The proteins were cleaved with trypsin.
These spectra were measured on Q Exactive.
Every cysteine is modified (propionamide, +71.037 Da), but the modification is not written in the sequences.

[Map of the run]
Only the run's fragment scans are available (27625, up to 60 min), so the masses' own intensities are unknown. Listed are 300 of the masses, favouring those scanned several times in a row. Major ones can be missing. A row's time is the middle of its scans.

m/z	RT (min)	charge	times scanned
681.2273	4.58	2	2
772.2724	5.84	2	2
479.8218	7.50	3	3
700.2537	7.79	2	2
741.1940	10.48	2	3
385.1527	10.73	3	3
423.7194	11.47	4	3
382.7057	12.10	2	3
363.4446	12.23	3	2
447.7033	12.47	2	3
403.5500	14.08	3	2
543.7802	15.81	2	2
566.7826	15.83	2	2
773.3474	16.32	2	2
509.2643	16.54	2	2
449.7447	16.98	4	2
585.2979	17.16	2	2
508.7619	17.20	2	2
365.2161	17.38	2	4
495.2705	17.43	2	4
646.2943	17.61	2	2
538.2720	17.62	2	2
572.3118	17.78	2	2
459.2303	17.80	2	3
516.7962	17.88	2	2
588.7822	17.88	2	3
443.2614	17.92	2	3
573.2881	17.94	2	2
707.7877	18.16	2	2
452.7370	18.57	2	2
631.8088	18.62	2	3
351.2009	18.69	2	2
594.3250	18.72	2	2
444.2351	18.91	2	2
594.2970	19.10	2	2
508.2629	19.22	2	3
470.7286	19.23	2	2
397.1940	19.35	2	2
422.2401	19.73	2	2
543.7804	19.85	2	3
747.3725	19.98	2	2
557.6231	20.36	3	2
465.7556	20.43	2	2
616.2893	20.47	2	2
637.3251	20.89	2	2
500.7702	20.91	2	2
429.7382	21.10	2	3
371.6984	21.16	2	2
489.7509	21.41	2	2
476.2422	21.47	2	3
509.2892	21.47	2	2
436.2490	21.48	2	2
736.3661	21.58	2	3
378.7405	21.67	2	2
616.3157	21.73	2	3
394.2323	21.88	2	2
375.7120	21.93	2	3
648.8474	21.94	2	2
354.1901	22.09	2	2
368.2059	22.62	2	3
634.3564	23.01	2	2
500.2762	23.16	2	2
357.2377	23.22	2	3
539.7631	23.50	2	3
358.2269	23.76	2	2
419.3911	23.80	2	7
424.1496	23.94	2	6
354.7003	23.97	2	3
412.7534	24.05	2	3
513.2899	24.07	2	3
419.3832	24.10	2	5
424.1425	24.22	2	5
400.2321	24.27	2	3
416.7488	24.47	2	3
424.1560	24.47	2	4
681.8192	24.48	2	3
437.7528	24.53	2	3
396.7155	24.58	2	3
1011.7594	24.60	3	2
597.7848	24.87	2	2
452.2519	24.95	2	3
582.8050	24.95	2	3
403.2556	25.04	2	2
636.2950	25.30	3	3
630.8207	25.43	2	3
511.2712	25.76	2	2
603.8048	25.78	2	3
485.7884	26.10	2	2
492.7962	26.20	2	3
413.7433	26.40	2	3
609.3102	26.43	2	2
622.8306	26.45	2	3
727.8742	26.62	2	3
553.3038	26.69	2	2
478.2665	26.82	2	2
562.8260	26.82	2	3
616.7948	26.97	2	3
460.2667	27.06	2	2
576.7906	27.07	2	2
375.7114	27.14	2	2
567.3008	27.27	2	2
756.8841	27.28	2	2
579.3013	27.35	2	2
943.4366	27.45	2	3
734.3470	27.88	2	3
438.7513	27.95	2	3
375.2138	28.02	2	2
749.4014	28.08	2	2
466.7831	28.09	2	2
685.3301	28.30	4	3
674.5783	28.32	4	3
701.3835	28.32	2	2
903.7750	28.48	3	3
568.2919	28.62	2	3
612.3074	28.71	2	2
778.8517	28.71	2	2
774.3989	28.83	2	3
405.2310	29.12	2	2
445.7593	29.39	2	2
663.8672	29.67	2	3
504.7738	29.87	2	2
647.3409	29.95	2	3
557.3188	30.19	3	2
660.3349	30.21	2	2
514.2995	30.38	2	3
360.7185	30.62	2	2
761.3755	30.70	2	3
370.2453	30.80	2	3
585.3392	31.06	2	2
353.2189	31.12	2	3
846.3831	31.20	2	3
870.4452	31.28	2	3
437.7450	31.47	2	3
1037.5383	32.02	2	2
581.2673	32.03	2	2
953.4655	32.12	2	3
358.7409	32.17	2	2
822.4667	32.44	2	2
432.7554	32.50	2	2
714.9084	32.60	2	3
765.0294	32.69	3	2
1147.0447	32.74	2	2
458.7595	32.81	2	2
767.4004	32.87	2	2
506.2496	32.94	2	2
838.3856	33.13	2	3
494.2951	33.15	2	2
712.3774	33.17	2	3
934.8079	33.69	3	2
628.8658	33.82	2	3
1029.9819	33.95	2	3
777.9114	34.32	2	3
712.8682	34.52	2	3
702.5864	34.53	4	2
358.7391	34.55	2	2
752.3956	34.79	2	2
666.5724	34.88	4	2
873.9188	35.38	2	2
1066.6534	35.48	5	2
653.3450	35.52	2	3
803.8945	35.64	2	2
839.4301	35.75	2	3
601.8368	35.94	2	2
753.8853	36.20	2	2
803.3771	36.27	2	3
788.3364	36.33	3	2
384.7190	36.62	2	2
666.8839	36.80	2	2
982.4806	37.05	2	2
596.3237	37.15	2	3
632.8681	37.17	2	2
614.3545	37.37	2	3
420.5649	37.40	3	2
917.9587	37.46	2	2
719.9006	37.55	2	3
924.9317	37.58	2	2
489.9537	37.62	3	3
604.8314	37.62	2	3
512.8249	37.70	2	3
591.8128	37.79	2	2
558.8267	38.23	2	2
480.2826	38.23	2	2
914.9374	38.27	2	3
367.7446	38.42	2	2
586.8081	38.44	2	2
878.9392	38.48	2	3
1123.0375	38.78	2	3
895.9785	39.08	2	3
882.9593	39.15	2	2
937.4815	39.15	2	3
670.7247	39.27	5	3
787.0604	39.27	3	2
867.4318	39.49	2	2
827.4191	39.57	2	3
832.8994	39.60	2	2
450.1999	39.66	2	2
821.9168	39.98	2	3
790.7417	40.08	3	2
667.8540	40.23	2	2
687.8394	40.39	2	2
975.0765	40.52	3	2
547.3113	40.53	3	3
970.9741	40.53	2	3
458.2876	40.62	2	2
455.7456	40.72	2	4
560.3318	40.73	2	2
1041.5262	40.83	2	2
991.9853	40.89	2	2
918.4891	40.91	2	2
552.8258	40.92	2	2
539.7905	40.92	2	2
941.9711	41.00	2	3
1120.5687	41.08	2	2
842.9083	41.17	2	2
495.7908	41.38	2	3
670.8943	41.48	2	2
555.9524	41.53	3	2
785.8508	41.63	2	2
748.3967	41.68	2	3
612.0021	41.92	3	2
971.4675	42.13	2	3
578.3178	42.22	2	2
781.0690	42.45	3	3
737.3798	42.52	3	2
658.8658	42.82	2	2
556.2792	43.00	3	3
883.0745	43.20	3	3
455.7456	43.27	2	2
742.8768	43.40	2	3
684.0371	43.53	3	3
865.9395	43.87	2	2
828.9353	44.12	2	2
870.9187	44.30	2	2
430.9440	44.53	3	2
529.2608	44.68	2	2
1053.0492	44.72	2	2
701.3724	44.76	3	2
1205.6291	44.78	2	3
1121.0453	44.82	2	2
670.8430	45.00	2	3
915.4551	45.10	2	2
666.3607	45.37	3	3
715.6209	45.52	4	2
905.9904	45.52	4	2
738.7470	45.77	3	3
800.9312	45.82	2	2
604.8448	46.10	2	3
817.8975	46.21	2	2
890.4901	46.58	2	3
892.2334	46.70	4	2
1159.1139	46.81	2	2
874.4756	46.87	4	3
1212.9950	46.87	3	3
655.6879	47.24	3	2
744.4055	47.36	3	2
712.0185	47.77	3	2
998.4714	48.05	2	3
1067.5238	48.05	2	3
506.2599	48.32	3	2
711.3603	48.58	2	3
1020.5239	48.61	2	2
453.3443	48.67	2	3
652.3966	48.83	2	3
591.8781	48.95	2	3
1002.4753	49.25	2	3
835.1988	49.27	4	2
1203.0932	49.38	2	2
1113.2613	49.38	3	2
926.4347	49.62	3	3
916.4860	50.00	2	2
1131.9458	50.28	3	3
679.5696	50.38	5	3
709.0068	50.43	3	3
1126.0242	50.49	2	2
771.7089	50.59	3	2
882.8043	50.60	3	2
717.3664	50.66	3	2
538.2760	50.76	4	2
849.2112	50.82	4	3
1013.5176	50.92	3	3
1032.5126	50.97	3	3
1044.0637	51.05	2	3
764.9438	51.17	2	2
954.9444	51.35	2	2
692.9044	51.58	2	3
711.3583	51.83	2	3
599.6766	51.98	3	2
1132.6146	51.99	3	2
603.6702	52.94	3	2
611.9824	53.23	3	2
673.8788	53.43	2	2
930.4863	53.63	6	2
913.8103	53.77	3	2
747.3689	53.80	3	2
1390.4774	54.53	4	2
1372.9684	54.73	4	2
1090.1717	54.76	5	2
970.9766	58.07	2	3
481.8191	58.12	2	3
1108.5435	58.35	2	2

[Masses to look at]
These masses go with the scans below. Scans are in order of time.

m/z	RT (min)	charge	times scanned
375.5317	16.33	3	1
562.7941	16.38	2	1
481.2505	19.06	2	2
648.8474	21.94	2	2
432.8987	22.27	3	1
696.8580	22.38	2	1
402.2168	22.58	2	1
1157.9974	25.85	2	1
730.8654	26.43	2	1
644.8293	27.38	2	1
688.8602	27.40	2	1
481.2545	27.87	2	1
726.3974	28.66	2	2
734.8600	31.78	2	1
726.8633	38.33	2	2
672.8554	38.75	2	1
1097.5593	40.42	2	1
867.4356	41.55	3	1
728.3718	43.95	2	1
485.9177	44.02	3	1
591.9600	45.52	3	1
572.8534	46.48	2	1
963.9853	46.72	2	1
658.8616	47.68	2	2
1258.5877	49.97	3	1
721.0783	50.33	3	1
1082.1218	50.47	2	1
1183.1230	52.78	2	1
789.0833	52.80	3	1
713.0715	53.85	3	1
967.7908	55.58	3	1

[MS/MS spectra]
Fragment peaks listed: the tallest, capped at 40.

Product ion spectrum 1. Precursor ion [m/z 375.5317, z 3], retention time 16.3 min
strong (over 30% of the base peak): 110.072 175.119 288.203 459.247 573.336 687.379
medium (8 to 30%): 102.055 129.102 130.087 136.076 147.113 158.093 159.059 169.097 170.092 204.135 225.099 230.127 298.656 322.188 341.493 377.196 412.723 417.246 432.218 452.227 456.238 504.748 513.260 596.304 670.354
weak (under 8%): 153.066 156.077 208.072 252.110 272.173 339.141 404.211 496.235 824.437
Ions assigned: 175.119 is y1, 288.203 is y2, 417.246 is y3, 573.336 is y5, 687.379 is y6, 824.437 is y7, 412.723 is y7++, 456.238 is y8++, 513.260 is y9++, 158.093 is y1-NH3, 670.354 is y6-NH3, 404.211 is y7-NH3++, 504.748 is y9-NH3++, 225.099 is int(SH), 252.110 is int(HN), 339.141 is int(NSH), 102.055 is Imm-E, 110.072 is Imm-H
Peptide call: VNSHNGVELR (near certain)

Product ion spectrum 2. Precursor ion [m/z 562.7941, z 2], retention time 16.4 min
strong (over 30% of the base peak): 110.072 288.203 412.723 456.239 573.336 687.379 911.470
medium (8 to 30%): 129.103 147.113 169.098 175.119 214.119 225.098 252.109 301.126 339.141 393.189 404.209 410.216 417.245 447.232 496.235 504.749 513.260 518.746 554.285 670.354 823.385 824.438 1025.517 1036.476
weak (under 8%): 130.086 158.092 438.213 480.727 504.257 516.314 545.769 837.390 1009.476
Same neutral mass as scan 1, in a different charge state and at about the same time. The peaks in common include that scan's y2, y3, y5, y6, y7, y7++, y8++ and y9++.
Ions assigned: 175.119 is y1, 288.203 is y2, 417.245 is y3, 516.314 is y4, 573.336 is y5, 687.379 is y6, 824.438 is y7, 412.723 is y7++, 911.470 is y8, 456.239 is y8++, 1025.517 is y9, 513.260 is y9++, 214.119 is b2, 438.213 is b4, 837.390 is b8, 158.092 is y1-NH3, 670.354 is y6-NH3, 404.209 is y7-NH3++, 447.232 is y8-H2O++, 504.257 is y9-H2O++, 504.749 is y9-NH3++, 410.216 is a4, 554.285 is precursor-NH3++, 225.098 is int(SH), 252.109 is int(HN), 339.141 is int(NSH), 110.072 is Imm-H
Peptide call: VNSHNGVELR (near certain)

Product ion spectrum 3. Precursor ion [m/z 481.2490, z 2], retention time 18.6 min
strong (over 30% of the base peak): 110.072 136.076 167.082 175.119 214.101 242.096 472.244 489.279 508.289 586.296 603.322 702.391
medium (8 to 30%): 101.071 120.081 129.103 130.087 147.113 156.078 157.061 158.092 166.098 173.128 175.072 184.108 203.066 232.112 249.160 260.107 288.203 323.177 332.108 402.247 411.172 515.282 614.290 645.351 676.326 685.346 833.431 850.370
Ions assigned: 175.119 is y1, 288.203 is y2, 402.247 is y4, 489.279 is y5, 603.322 is y6, 702.391 is y7, 833.431 is y8, 260.107 is b2, 158.092 is y1-NH3, 586.296 is y6-NH3, 242.096 is b2-H2O, 101.071 is a1, 232.112 is a2, 472.244 is precursor-H2O++
Peptide call: QMVNSGGIR (near certain)

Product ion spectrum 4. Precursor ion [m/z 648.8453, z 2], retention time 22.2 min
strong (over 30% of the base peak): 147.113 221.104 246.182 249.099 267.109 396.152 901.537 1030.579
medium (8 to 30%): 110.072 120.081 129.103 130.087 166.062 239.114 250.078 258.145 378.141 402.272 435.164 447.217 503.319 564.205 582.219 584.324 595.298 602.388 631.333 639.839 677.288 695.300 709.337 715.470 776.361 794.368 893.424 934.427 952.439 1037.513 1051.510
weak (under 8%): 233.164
Ions assigned: 147.113 is y1, 246.182 is y2, 402.272 is y4, 503.319 is y5, 602.388 is y6, 715.470 is y7, 901.537 is y9, 1030.579 is y10, 584.324 is y11++, 267.109 is b2, 396.152 is b3, 582.219 is b5, 695.300 is b6, 794.368 is b7, 952.439 is b9, 1051.510 is b10, 129.103 is y1-H2O, 130.087 is y1-NH3, 249.099 is b2-H2O, 378.141 is b3-H2O, 435.164 is b4-H2O, 564.205 is b5-H2O, 677.288 is b6-H2O, 776.361 is b7-H2O, 934.427 is b9-H2O, 239.114 is a2, 639.839 is precursor-H2O++, 258.145 is int(VTG), 110.072 is Imm-H
Peptide call: EHEGEIVTGVVK (near certain)

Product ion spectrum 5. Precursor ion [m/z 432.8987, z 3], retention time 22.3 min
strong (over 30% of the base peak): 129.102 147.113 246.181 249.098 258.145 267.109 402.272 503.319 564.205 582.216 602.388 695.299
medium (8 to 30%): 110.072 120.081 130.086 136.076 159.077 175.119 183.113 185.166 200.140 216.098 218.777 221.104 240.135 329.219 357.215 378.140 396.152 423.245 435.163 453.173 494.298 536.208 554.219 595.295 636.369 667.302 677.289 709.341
The same neutral mass as scan 4, at another charge and at about the same time. The peaks in common include scan 4's b3, b5, b6, y1, y2, y4, y5 and y6.
Ions assigned: 147.113 is y1, 246.181 is y2, 402.272 is y4, 503.319 is y5, 602.388 is y6, 267.109 is b2, 396.152 is b3, 453.173 is b4, 582.216 is b5, 695.299 is b6, 129.102 is y1-H2O, 130.086 is y1-NH3, 249.098 is b2-H2O, 378.140 is b3-H2O, 435.163 is b4-H2O, 564.205 is b5-H2O, 677.289 is b6-H2O, 554.219 is a5, 667.302 is a6, 159.077 is int(TG), 240.135 is int(VTG-H2O), 258.145 is int(VTG), 357.215 is int(VTGV), 110.072 is Imm-H
Peptide call: EHEGEIVTGVVK (near certain)

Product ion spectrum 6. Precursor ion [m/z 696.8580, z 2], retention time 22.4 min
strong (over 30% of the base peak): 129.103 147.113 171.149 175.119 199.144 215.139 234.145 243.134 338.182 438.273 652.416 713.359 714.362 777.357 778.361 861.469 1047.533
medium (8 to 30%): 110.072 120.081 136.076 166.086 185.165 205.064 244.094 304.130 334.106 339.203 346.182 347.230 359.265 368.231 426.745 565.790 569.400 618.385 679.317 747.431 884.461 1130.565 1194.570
Ions assigned: 147.113 is y1, 234.145 is y2, 347.230 is y3, 618.385 is y6, 747.431 is y7, 861.469 is y8, 1047.533 is y10, 1194.570 is y11, 199.144 is b2, 346.182 is b3, 129.103 is y1-H2O, 1130.565 is y11-CH4SO, 339.203 is b4-CH4SO, 171.149 is a2, 334.106 is int(M[Oxidation]GE)
Peptide call: VVM[Oxidation]GENEGTLISK (near certain)

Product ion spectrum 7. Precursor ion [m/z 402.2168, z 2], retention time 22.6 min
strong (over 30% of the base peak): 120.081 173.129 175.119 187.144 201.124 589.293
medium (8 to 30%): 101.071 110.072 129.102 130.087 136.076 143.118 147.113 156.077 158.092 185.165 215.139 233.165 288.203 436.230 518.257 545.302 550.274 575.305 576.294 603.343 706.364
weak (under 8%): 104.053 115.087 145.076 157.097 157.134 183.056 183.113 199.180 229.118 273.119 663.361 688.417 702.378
Ions assigned: 175.119 is y1, 518.257 is y4, 589.293 is y5, 702.378 is y6, 215.139 is b2, 158.092 is y1-NH3, 273.119 is y2-NH3, 187.144 is a2
Peptide call: TLADLDR (likely)

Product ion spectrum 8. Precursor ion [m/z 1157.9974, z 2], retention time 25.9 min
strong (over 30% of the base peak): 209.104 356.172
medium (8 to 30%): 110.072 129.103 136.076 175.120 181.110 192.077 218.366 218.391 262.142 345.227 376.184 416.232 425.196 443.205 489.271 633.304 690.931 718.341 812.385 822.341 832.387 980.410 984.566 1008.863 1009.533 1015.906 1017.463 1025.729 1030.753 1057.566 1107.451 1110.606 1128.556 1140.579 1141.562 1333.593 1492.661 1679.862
Ions assigned: 262.142 is y2, 376.184 is y3, 489.271 is y4, 718.341 is y6, 832.387 is y7, 1017.463 is y9, 1333.593 is y12, 209.104 is b2, 356.172 is b3, 443.205 is b4, 822.341 is b7, 980.410 is b9, 129.103 is y1-H2O, 425.196 is b4-H2O, 181.110 is a2, 110.072 is Imm-H, 136.076 is Imm-Y
Peptide call: AHFSYTDSAGMQNANNDLNDK via the M+2 peak (very likely)

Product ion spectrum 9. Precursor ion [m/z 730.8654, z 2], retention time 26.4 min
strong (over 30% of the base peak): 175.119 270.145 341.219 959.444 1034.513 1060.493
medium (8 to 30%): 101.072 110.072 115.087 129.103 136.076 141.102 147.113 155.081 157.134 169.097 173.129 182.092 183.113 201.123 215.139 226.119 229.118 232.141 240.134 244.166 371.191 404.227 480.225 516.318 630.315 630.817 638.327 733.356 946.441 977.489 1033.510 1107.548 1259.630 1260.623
Ions assigned: 175.119 is y1, 232.141 is y2, 733.356 is y7, 959.444 is y9, 480.225 is y9++, 1060.493 is y10, 1260.623 is y12, 630.817 is y12++, 201.123 is b2, 183.113 is b2-H2O, 270.145 is b3-H2O, 173.129 is a2
Peptide call: LSSITPEEVGTDGR (very likely)

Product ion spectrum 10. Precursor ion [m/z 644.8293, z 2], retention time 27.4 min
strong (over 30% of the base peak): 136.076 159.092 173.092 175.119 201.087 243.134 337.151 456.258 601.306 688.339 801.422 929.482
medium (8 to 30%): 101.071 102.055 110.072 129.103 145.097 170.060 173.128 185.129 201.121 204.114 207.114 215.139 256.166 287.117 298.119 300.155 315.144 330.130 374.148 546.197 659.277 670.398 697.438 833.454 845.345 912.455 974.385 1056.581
Ions assigned: 175.119 is y1, 601.306 is y5, 688.339 is y6, 801.422 is y7, 929.482 is y8, 173.092 is b2, 912.455 is b8, 145.097 is a2, 101.071 is Imm-Q, 159.092 is Imm-W
Peptide call: TAWQLSPQSNR via the M+1 peak (near certain)

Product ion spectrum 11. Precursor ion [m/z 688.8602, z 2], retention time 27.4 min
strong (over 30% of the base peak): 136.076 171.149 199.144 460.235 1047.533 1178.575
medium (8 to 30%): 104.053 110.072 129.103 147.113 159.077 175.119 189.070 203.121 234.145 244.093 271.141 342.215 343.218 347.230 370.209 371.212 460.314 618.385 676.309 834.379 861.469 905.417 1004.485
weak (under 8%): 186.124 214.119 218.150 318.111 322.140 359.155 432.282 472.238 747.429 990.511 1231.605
Against scan 6, the neutral mass is about 16.00 Da lighter. Shared peaks include scan 6's b2, y1, y2, y3, y6, y7, y8 and y10. Shifted by that mass: that scan's y11 to 1178.575.
Ions assigned: 147.113 is y1, 234.145 is y2, 347.230 is y3, 460.314 is y4, 618.385 is y6, 747.429 is y7, 861.469 is y8, 990.511 is y9, 1047.533 is y10, 1178.575 is y11, 199.144 is b2, 129.103 is y1-H2O, 171.149 is a2, 159.077 is int(GT), 189.070 is int(MG), 244.093 is int(EN), 318.111 is int(MGE), 104.053 is Imm-M
Peptide call: VVMGENEGTLISK (near certain)

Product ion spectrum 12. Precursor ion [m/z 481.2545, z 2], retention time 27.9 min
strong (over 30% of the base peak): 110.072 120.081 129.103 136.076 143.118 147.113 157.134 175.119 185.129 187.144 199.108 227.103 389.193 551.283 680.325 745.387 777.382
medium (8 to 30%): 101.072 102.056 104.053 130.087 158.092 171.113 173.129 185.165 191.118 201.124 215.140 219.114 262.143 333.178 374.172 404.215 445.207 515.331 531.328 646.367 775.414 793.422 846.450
Ions assigned: 147.113 is y1, 262.143 is y2, 333.178 is y3, 404.215 is y4, 551.283 is y5, 680.325 is y6, 777.382 is y7, 389.193 is y7++, 185.129 is b2, 129.103 is y1-H2O, 130.087 is y1-NH3, 157.134 is a2, 191.118 is int(FA-CO), 199.108 is int(PE-CO), 219.114 is int(FA), 227.103 is int(PE), 374.172 is int(PEF), 445.207 is int(PEFA), 102.056 is Imm-E, 120.081 is Imm-F
Peptide call: ALPEFAADK (near certain)

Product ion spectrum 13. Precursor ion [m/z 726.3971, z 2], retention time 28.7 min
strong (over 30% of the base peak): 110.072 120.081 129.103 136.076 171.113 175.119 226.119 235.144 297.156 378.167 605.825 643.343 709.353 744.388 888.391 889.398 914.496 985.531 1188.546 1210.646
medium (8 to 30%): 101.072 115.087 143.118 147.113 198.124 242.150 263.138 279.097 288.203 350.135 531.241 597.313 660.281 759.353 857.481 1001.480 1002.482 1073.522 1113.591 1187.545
Ions assigned: 175.119 is y1, 288.203 is y2, 643.343 is y5, 744.388 is y6, 857.481 is y7, 914.496 is y8, 985.531 is y9, 1113.591 is y10, 1210.646 is y11, 605.825 is y11++, 171.113 is b2, 242.150 is b3, 597.313 is y11-NH3++, 143.118 is a2, 297.156 is int(APQ), 101.072 is Imm-Q
Peptide call: VAAPQAGLTPEEIR (near certain)

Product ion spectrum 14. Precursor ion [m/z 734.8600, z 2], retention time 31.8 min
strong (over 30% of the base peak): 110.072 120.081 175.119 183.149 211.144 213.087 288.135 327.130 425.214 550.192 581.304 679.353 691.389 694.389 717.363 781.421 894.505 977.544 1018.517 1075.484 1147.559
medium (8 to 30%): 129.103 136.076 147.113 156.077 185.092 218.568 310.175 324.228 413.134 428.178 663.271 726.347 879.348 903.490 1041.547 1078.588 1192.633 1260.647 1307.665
Ions assigned: 175.119 is y1, 425.214 is y3, 581.304 is y5, 694.389 is y6, 781.421 is y7, 894.505 is y8, 1041.547 is y9, 213.087 is b2, 327.130 is b3, 428.178 is b4, 977.544 is y9-CH4SO, 1078.588 is y10-CH4SO, 1192.633 is y11-CH4SO, 1307.665 is y12-CH4SO, 185.092 is a2, 726.347 is precursor-NH3++, 136.076 is Imm-Y
Peptide call: PDNTM[Oxidation]LSLGVSYR (near certain)

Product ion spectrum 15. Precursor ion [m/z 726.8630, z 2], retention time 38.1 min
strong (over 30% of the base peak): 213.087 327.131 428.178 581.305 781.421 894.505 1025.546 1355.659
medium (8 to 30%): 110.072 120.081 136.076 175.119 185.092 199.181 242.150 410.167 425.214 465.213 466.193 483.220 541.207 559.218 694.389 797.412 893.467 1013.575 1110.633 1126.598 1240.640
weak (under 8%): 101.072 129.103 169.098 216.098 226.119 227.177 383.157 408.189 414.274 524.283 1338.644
Compared with scan 14, the neutral mass is about 15.99 Da lighter. Recurring here: scan 14's b3, b4, y1, y3, y5, y6, y7 and y8. Shifted by that mass: scan 14's y9 to 1025.546.
Ions assigned: 175.119 is y1, 425.214 is y3, 524.283 is y4, 581.305 is y5, 694.389 is y6, 781.421 is y7, 894.505 is y8, 1025.546 is y9, 1126.598 is y10, 1240.640 is y11, 1355.659 is y12, 213.087 is b2, 327.131 is b3, 428.178 is b4, 559.218 is b5, 408.189 is y3-NH3, 1338.644 is y12-NH3, 410.167 is b4-H2O, 541.207 is b5-H2O, 185.092 is a2, 216.098 is int(NT), 136.076 is Imm-Y
Peptide call: PDNTMLSLGVSYR (near certain)

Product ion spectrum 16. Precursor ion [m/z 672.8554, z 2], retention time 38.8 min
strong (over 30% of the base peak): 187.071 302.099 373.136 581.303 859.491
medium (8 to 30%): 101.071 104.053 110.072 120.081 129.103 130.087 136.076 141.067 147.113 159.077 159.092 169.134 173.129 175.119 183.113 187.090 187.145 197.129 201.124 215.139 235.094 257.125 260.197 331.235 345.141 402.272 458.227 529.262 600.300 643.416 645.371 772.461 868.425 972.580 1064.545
Ions assigned: 147.113 is y1, 260.197 is y2, 331.235 is y3, 402.272 is y4, 643.416 is y6, 772.461 is y7, 859.491 is y8, 972.580 is y9, 187.071 is b2, 302.099 is b3, 373.136 is b4, 129.103 is y1-H2O, 130.087 is y1-NH3, 159.077 is a2, 345.141 is a4, 173.129 is int(IS-CO), 183.113 is int(IS-H2O), 201.124 is int(IS), 458.227 is int(ISEQ), 101.071 is Imm-Q
Peptide call: ADDAISEQLAALK (near certain)

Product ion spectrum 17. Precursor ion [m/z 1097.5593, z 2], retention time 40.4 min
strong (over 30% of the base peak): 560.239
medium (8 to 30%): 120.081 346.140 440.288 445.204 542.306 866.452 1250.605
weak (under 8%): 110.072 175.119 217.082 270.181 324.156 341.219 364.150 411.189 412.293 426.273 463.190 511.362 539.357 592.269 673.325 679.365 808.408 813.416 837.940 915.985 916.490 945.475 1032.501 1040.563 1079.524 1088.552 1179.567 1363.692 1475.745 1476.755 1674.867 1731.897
Ions assigned: 175.119 is y1, 542.306 is y6, 679.365 is y7, 808.408 is y8, 945.475 is y9, 1032.501 is y10, 1179.567 is y11, 1250.605 is y12, 1363.692 is y13, 1674.867 is y16, 837.940 is y16++, 1731.897 is y17, 866.452 is y17++, 915.985 is y18++, 217.082 is b2, 364.150 is b3, 346.140 is b3-H2O, 445.204 is b4-H2O, 813.416 is b8-H2O, 1088.552 is precursor-H2O++, 110.072 is Imm-H, 120.081 is Imm-F, 916.490 is y18++ 13C
Peptide call: DTFVGPTLIAFSHEHPGAAAR (near certain)

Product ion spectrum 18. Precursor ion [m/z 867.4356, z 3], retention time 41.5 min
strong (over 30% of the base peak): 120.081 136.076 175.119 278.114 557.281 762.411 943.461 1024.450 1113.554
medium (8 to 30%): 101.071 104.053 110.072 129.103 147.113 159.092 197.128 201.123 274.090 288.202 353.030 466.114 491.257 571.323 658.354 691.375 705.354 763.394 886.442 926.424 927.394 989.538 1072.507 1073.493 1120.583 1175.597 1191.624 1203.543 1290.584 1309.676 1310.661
Ions assigned: 175.119 is y1, 491.257 is y5, 691.375 is y7, 762.411 is y8, 989.538 is y10, 1120.583 is y11, 1191.624 is y12, 705.354 is b14++, 104.053 is Imm-M
Peptide call: VDTIEERPGGAANVAMNIASLGATSR (very likely)
Likely interfering peptide: QPQDKDTMFAFSMEGNNSPLADR (3+, m/z 867.06): 571.323 is y5, 658.354 is y6, 886.442 is y8, 943.461 is y9, 1072.507 is y10, 1203.543 is y11, 1290.584 is y12

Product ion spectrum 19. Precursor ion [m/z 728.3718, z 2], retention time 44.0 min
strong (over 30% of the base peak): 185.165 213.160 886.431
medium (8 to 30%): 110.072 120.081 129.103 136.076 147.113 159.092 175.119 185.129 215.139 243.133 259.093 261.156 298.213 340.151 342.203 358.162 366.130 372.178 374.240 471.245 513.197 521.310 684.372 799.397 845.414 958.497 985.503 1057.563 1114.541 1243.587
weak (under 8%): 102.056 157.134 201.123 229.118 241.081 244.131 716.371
Ions assigned: 147.113 is y1, 261.156 is y2, 374.240 is y3, 521.310 is y4, 684.372 is y5, 799.397 is y6, 886.431 is y7, 985.503 is y8, 1114.541 is y9, 1243.587 is y10, 213.160 is b2, 342.203 is b3, 471.245 is b4, 129.103 is y1-H2O, 244.131 is y2-NH3, 185.165 is a2, 201.123 is int(EV-CO), 215.139 is int(LE-CO), 229.118 is int(EV), 241.081 is int(EE-H2O), 243.133 is int(LE), 259.093 is int(EE), 340.151 is int(EEV-H2O), 358.162 is int(EEV), 366.130 is int(SDY), 372.178 is int(LEE), 513.197 is int(SDYF), 102.056 is Imm-E, 120.081 is Imm-F, 136.076 is Imm-Y
Peptide call: VLEEVSDYFLNK (near certain)

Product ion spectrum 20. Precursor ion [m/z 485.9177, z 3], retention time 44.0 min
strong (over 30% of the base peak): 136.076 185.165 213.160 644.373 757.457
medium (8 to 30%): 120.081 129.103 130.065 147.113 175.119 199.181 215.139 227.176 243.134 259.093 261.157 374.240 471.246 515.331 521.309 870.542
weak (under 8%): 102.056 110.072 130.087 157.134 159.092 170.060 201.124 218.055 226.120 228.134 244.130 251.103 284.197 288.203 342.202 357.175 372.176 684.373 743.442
Same neutral mass as scan 19, at another charge and at about the same time. The peaks in common include scan 19's b2, b3, b4, y1, y2, y3, y4 and y5.
Ions assigned: 147.113 is y1, 261.157 is y2, 374.240 is y3, 521.309 is y4, 684.373 is y5, 213.160 is b2, 342.202 is b3, 471.246 is b4, 129.103 is y1-H2O, 130.087 is y1-NH3, 244.130 is y2-NH3, 185.165 is a2, 215.139 is int(LE-CO), 228.134 is int(LN), 243.134 is int(LE), 259.093 is int(EE), 372.176 is int(LEE), 102.056 is Imm-E, 120.081 is Imm-F, 136.076 is Imm-Y
Peptide call: VLEEVSDYFLNK (near certain)
Likely interfering peptide: VLLENLLR (2+, m/z 485.31): 175.119 is y1, 288.203 is y2, 515.331 is y4, 644.373 is y5, 757.457 is y6, 870.542 is y7

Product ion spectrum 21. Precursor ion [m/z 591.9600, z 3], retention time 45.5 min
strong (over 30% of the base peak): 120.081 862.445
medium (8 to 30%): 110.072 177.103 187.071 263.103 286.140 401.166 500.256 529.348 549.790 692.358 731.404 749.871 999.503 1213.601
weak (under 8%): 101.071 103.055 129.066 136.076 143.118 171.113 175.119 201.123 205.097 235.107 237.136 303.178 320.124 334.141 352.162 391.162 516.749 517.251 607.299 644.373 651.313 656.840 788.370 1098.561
Ions assigned: 175.119 is y1, 303.178 is y3, 529.348 is y5, 644.373 is y6, 731.404 is y7, 862.445 is y8, 999.503 is y9, 500.256 is y9++, 549.790 is y10++, 1213.601 is y11, 607.299 is y11++, 656.840 is y12++, 692.358 is y13++, 749.871 is y14++, 129.066 is b2, 391.162 is b4, 101.071 is a2, 143.118 is int(AV-CO), 171.113 is int(AV), 177.103 is int(GF-CO), 187.071 is int(DA), 205.097 is int(GF), 235.107 is int(FD-CO), 237.136 is int(VH), 263.103 is int(FD), 286.140 is int(DAV), 320.124 is int(GFD), 334.141 is int(FDA), 352.162 is int(DVH), 401.166 is int(DAVD), 110.072 is Imm-H, 120.081 is Imm-F
Peptide call: AGFDAVDVHMSDLLAGR (near certain)

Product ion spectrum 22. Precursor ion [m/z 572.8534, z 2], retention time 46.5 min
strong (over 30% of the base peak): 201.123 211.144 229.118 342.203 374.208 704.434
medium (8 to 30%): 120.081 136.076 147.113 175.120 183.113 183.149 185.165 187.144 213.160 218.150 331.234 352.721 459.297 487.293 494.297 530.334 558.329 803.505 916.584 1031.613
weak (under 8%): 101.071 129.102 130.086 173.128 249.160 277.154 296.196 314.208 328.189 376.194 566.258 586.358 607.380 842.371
Ions assigned: 147.113 is y1, 218.150 is y2, 331.234 is y3, 494.297 is y4, 607.380 is y5, 704.434 is y6, 352.721 is y6++, 803.505 is y7, 916.584 is y8, 1031.613 is y9, 229.118 is b2, 342.203 is b3, 129.102 is y1-H2O, 130.086 is y1-NH3, 201.123 is a2, 314.208 is a3, 183.149 is int(PL-CO), 185.165 is int(IV-CO), 211.144 is int(PL), 213.160 is int(IV), 249.160 is int(LY-CO), 277.154 is int(LY), 328.189 is int(DIV), 374.208 is int(PLY), 487.293 is int(PLYL), 558.329 is int(PLYLA), 136.076 is Imm-Y
Peptide call: IDIVPLYLAK (near certain)

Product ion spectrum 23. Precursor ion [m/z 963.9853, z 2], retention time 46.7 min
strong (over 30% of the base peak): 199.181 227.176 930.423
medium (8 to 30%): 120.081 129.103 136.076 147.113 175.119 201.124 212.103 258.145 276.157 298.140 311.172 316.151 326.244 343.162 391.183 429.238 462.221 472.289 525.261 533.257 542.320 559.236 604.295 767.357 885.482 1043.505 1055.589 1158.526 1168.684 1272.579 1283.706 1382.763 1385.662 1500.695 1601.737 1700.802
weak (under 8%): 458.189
Ions assigned: 147.113 is y1, 276.157 is y2, 391.183 is y3, 462.221 is y4, 533.257 is y5, 604.295 is y6, 767.357 is y7, 930.423 is y8, 1043.505 is y9, 1158.526 is y10, 1272.579 is y11, 1385.662 is y12, 1500.695 is y13, 1601.737 is y14, 1700.802 is y15, 227.176 is b2, 326.244 is b3, 542.320 is b5, 129.103 is y1-H2O, 258.145 is y2-H2O, 199.181 is a2, 201.124 is int(VT), 298.140 is int(VTD-H2O), 316.151 is int(VTD), 343.162 is int(DIN), 429.238 is int(IVTD), 458.189 is int(DIND), 136.076 is Imm-Y
Peptide call: IIVTDINDIYYAAADEK (very likely)

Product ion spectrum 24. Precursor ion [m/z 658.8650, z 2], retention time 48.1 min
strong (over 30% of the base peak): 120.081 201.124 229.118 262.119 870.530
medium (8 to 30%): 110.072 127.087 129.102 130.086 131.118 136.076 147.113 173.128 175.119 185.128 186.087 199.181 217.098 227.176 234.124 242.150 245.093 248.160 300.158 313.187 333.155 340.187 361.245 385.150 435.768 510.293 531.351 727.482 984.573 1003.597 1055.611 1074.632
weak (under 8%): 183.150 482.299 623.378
Ions assigned: 147.113 is y1, 248.160 is y2, 361.245 is y3, 531.351 is y5, 870.530 is y8, 435.768 is y8++, 984.573 is y9, 1055.611 is y10, 262.119 is b2, 333.155 is b3, 129.102 is y1-H2O, 130.086 is y1-NH3, 245.093 is b2-NH3, 234.124 is a2, 186.087 is int(NA), 199.181 is int(LL-CO), 227.176 is int(LL), 300.158 is int(LEG), 340.187 is int(PLE), 510.293 is int(PLEGL), 623.378 is int(PLEGLL), 120.081 is Imm-F
Peptide call: FNANPLEGLLTK (near certain)

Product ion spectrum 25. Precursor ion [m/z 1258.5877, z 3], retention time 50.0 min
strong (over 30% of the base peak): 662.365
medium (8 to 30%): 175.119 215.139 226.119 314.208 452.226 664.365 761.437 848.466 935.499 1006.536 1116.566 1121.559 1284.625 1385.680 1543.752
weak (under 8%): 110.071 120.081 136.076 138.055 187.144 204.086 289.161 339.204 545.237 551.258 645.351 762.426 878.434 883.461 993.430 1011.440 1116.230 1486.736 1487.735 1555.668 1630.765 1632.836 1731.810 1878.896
Ions assigned: 175.119 is y1, 289.161 is y2, 452.226 is y3, 662.365 is y5, 761.437 is y6, 848.466 is y7, 935.499 is y8, 1006.536 is y9, 1121.559 is y10, 1284.625 is y11, 1385.680 is y12, 1486.736 is y13, 1543.752 is y14, 1630.765 is y15, 1731.810 is y16, 1878.896 is y17, 215.139 is b2, 314.208 is b3, 1011.440 is b9, 1555.668 is b14, 993.430 is b9-H2O, 187.144 is a2, 226.119 is int(PQ), 339.204 is int(PQL), 545.237 is int(PEGFN), 120.081 is Imm-F, 136.076 is Imm-Y, 1487.735 is y13 13C
Peptide call: TLVYCSEGSPEGFNPQLFTSGTTYDASSVPIYNR via the M+2 peak (toss-up); else TLVYCSEGSPEGFNPQ[Deamidated]LFTSGTTYDASSVPIYNR via the M+1 peak (long shot); else TLVYCSEGSPEGFN[Deamidated]PQLFTSGTTYDASSVPIYNR via the M+1 peak (long shot)

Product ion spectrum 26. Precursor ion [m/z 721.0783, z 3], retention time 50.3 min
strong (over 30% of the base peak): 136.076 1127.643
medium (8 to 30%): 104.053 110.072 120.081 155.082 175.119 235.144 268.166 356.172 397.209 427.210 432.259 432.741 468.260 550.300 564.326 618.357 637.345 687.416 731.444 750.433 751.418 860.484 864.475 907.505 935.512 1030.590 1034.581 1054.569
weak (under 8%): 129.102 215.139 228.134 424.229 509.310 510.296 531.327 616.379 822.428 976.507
Ions assigned: 175.119 is y1, 432.259 is y4, 531.327 is y5, 618.357 is y6, 731.444 is y7, 860.484 is y8, 1030.590 is y10, 1127.643 is y11, 564.326 is y11++, 356.172 is b3, 427.210 is b4, 637.345 is b6, 750.433 is b7, 864.475 is b8, 432.741 is b8++, 935.512 is b9, 468.260 is b9++, 1034.581 is b10, 424.229 is b8-NH3++, 155.082 is int(PG), 228.134 is int(IN), 268.166 is int(AVP), 397.209 is int(PGLE), 509.310 is int(PLINA), 510.296 is int(PGLEL), 110.072 is Imm-H, 120.081 is Imm-F
Peptide call: AFHAPLINAVPGLELSVVASR (near certain)

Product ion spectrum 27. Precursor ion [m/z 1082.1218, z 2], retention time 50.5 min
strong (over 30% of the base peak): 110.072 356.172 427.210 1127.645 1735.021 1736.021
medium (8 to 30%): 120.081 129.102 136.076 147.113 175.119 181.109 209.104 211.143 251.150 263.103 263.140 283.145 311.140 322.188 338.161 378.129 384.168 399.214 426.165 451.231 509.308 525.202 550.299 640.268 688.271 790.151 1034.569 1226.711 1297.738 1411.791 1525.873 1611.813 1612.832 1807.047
Ions assigned: 175.119 is y1, 1127.645 is y11, 1226.711 is y12, 1297.738 is y13, 1411.791 is y14, 1735.021 is y17, 356.172 is b3, 427.210 is b4, 1034.569 is b10, 338.161 is b3-H2O, 1525.873 is b15-H2O, 399.214 is a4, 181.109 is int(HA-CO), 209.104 is int(HA), 211.143 is int(PL), 509.308 is int(PLINA), 110.072 is Imm-H, 120.081 is Imm-F, 1736.021 is y17 13C
Peptide call: AFHAPLINAVPGLELSVVASR via the M+2 peak (very likely)

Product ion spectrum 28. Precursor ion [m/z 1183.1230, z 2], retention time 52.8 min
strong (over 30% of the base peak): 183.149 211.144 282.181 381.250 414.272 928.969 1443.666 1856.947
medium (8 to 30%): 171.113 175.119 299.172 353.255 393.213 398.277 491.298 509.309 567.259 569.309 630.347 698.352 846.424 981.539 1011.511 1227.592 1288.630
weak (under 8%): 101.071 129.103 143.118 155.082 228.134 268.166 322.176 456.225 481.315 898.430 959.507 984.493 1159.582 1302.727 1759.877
Ions assigned: 414.272 is y4, 630.347 is y6, 846.424 is y8, 959.507 is y9, 1159.582 is y11, 1288.630 is y12, 1759.877 is y16, 1856.947 is y17, 928.969 is y17++, 211.144 is b2, 282.181 is b3, 381.250 is b4, 509.309 is b5, 129.103 is y1-H2O, 984.493 is y18-NH3++, 491.298 is b5-H2O, 183.149 is a2, 353.255 is a4, 481.315 is a5, 143.118 is int(AV-CO), 155.082 is int(PG), 171.113 is int(AV), 228.134 is int(VQ), 268.166 is int(PGL), 299.172 is int(AVQ), 456.225 is int(PPNF), 569.309 is int(PPNFI), 698.352 is int(PPNFIE), 101.071 is Imm-Q
Peptide call: PIAVQPPNFIEAEITDTDPGLK (near certain)

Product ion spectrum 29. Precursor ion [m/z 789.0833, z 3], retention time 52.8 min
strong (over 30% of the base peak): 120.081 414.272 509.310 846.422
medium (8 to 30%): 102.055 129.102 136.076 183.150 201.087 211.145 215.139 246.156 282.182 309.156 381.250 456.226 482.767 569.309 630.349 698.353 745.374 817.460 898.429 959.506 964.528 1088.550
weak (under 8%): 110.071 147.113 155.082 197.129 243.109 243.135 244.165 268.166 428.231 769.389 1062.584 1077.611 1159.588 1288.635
Same neutral mass as scan 28, in a different charge state and at about the same time. Recurring here: that scan's b4, b5, y4, y6, y8, y9, y11 and y12.
Ions assigned: 147.113 is y1, 414.272 is y4, 630.349 is y6, 745.374 is y7, 846.422 is y8, 959.506 is y9, 1088.550 is y10, 1159.588 is y11, 1288.635 is y12, 211.145 is b2, 282.182 is b3, 381.250 is b4, 509.310 is b5, 817.460 is b8, 964.528 is b9, 1077.611 is b10, 129.102 is y1-H2O, 183.150 is a2, 155.082 is int(PG), 197.129 is int(IT-H2O), 201.087 is int(EA), 215.139 is int(IT), 243.135 is int(IE), 268.166 is int(PGL), 309.156 is int(PPN), 456.226 is int(PPNF), 569.309 is int(PPNFI), 698.353 is int(PPNFIE), 102.055 is Imm-E, 120.081 is Imm-F
Peptide call: PIAVQPPNFIEAEITDTDPGLK (near certain)

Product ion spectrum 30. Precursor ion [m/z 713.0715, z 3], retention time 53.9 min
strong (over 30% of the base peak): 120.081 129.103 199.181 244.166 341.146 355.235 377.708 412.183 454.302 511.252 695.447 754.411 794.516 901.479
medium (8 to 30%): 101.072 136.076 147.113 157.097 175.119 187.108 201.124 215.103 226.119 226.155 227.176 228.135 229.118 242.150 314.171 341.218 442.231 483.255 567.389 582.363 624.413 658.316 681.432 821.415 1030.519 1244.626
Ions assigned: 147.113 is y1, 244.166 is y2, 754.411 is y7, 377.708 is y7++, 901.479 is y8, 1030.519 is y9, 1244.626 is y11, 227.176 is b2, 355.235 is b3, 454.302 is b4, 567.389 is b5, 624.413 is b6, 695.447 is b7, 794.516 is b8, 129.103 is y1-H2O, 226.155 is y2-H2O, 199.181 is a2, 187.108 is int(VD-CO), 201.124 is int(VE-CO), 215.103 is int(VD), 226.119 is int(PQ), 228.135 is int(QV), 229.118 is int(VE), 242.150 is int(IQ), 314.171 is int(VVD), 341.146 is int(PQD), 341.218 is int(IQV), 412.183 is int(PQDA), 511.252 is int(PQDAV), 101.072 is Imm-Q, 120.081 is Imm-F
Peptide call: IIQVIGAVVDVEFPQDAVPK (near certain)

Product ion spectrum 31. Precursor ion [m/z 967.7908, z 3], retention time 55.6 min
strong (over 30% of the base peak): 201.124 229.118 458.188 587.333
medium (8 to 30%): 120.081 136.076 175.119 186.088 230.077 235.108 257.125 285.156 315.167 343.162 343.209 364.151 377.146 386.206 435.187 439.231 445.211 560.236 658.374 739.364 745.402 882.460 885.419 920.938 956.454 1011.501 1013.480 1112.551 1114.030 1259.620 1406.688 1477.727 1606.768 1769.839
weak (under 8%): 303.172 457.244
Ions assigned: 175.119 is y1, 343.209 is y3, 587.333 is y5, 658.374 is y6, 745.402 is y7, 882.460 is y8, 1011.501 is y9, 1112.551 is y10, 1259.620 is y11, 1406.688 is y12, 1477.727 is y13, 739.364 is y13++, 1606.768 is y14, 1769.839 is y15, 885.419 is y15++, 920.938 is y16++, 956.454 is y17++, 1013.480 is y18++, 229.118 is b2, 343.162 is b3, 458.188 is b4, 201.124 is a2, 315.167 is a3, 186.088 is int(NA), 230.077 is int(ND), 235.108 is int(AY), 257.125 is int(NAA), 285.156 is int(VNA), 364.151 is int(AYE), 377.146 is int(NDF), 386.206 is int(ATVN), 435.187 is int(DFAT), 120.081 is Imm-F, 136.076 is Imm-Y
Peptide call: DLNDFATVNAAYEAFFTEHSAPFPAR (near certain)

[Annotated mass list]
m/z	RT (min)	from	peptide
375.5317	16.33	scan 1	VNSHNGVELR
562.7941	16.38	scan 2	VNSHNGVELR
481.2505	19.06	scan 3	QMVNSGGIR
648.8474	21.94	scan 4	EHEGEIVTGVVK
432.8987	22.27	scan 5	EHEGEIVTGVVK
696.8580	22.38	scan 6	VVM[Oxidation]GENEGTLISK
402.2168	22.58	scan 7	TLADLDR (uncertain)
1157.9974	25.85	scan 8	AHFSYTDSAGMQNANNDLNDK via the M+2 peak
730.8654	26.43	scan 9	LSSITPEEVGTDGR
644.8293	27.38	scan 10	TAWQLSPQSNR via the M+1 peak
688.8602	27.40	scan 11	VVMGENEGTLISK
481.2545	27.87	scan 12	ALPEFAADK
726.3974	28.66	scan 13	VAAPQAGLTPEEIR
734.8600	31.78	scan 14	PDNTM[Oxidation]LSLGVSYR
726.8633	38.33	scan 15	PDNTMLSLGVSYR
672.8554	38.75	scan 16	ADDAISEQLAALK
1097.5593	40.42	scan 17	DTFVGPTLIAFSHEHPGAAAR
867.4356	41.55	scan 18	VDTIEERPGGAANVAMNIASLGATSR
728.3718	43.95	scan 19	VLEEVSDYFLNK
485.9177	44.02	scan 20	VLEEVSDYFLNK
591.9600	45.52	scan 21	AGFDAVDVHMSDLLAGR
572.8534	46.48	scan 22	IDIVPLYLAK
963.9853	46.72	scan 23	IIVTDINDIYYAAADEK
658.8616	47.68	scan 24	FNANPLEGLLTK
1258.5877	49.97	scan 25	TLVYCSEGSPEGFNPQLFTSGTTYDASSVPIYNR via the M+2 peak (uncertain)
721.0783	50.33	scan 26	AFHAPLINAVPGLELSVVASR
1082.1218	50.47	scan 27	AFHAPLINAVPGLELSVVASR via the M+2 peak
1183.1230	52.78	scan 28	PIAVQPPNFIEAEITDTDPGLK
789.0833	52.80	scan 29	PIAVQPPNFIEAEITDTDPGLK
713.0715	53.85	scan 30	IIQVIGAVVDVEFPQDAVPK
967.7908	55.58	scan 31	DLNDFATVNAAYEAFFTEHSAPFPAR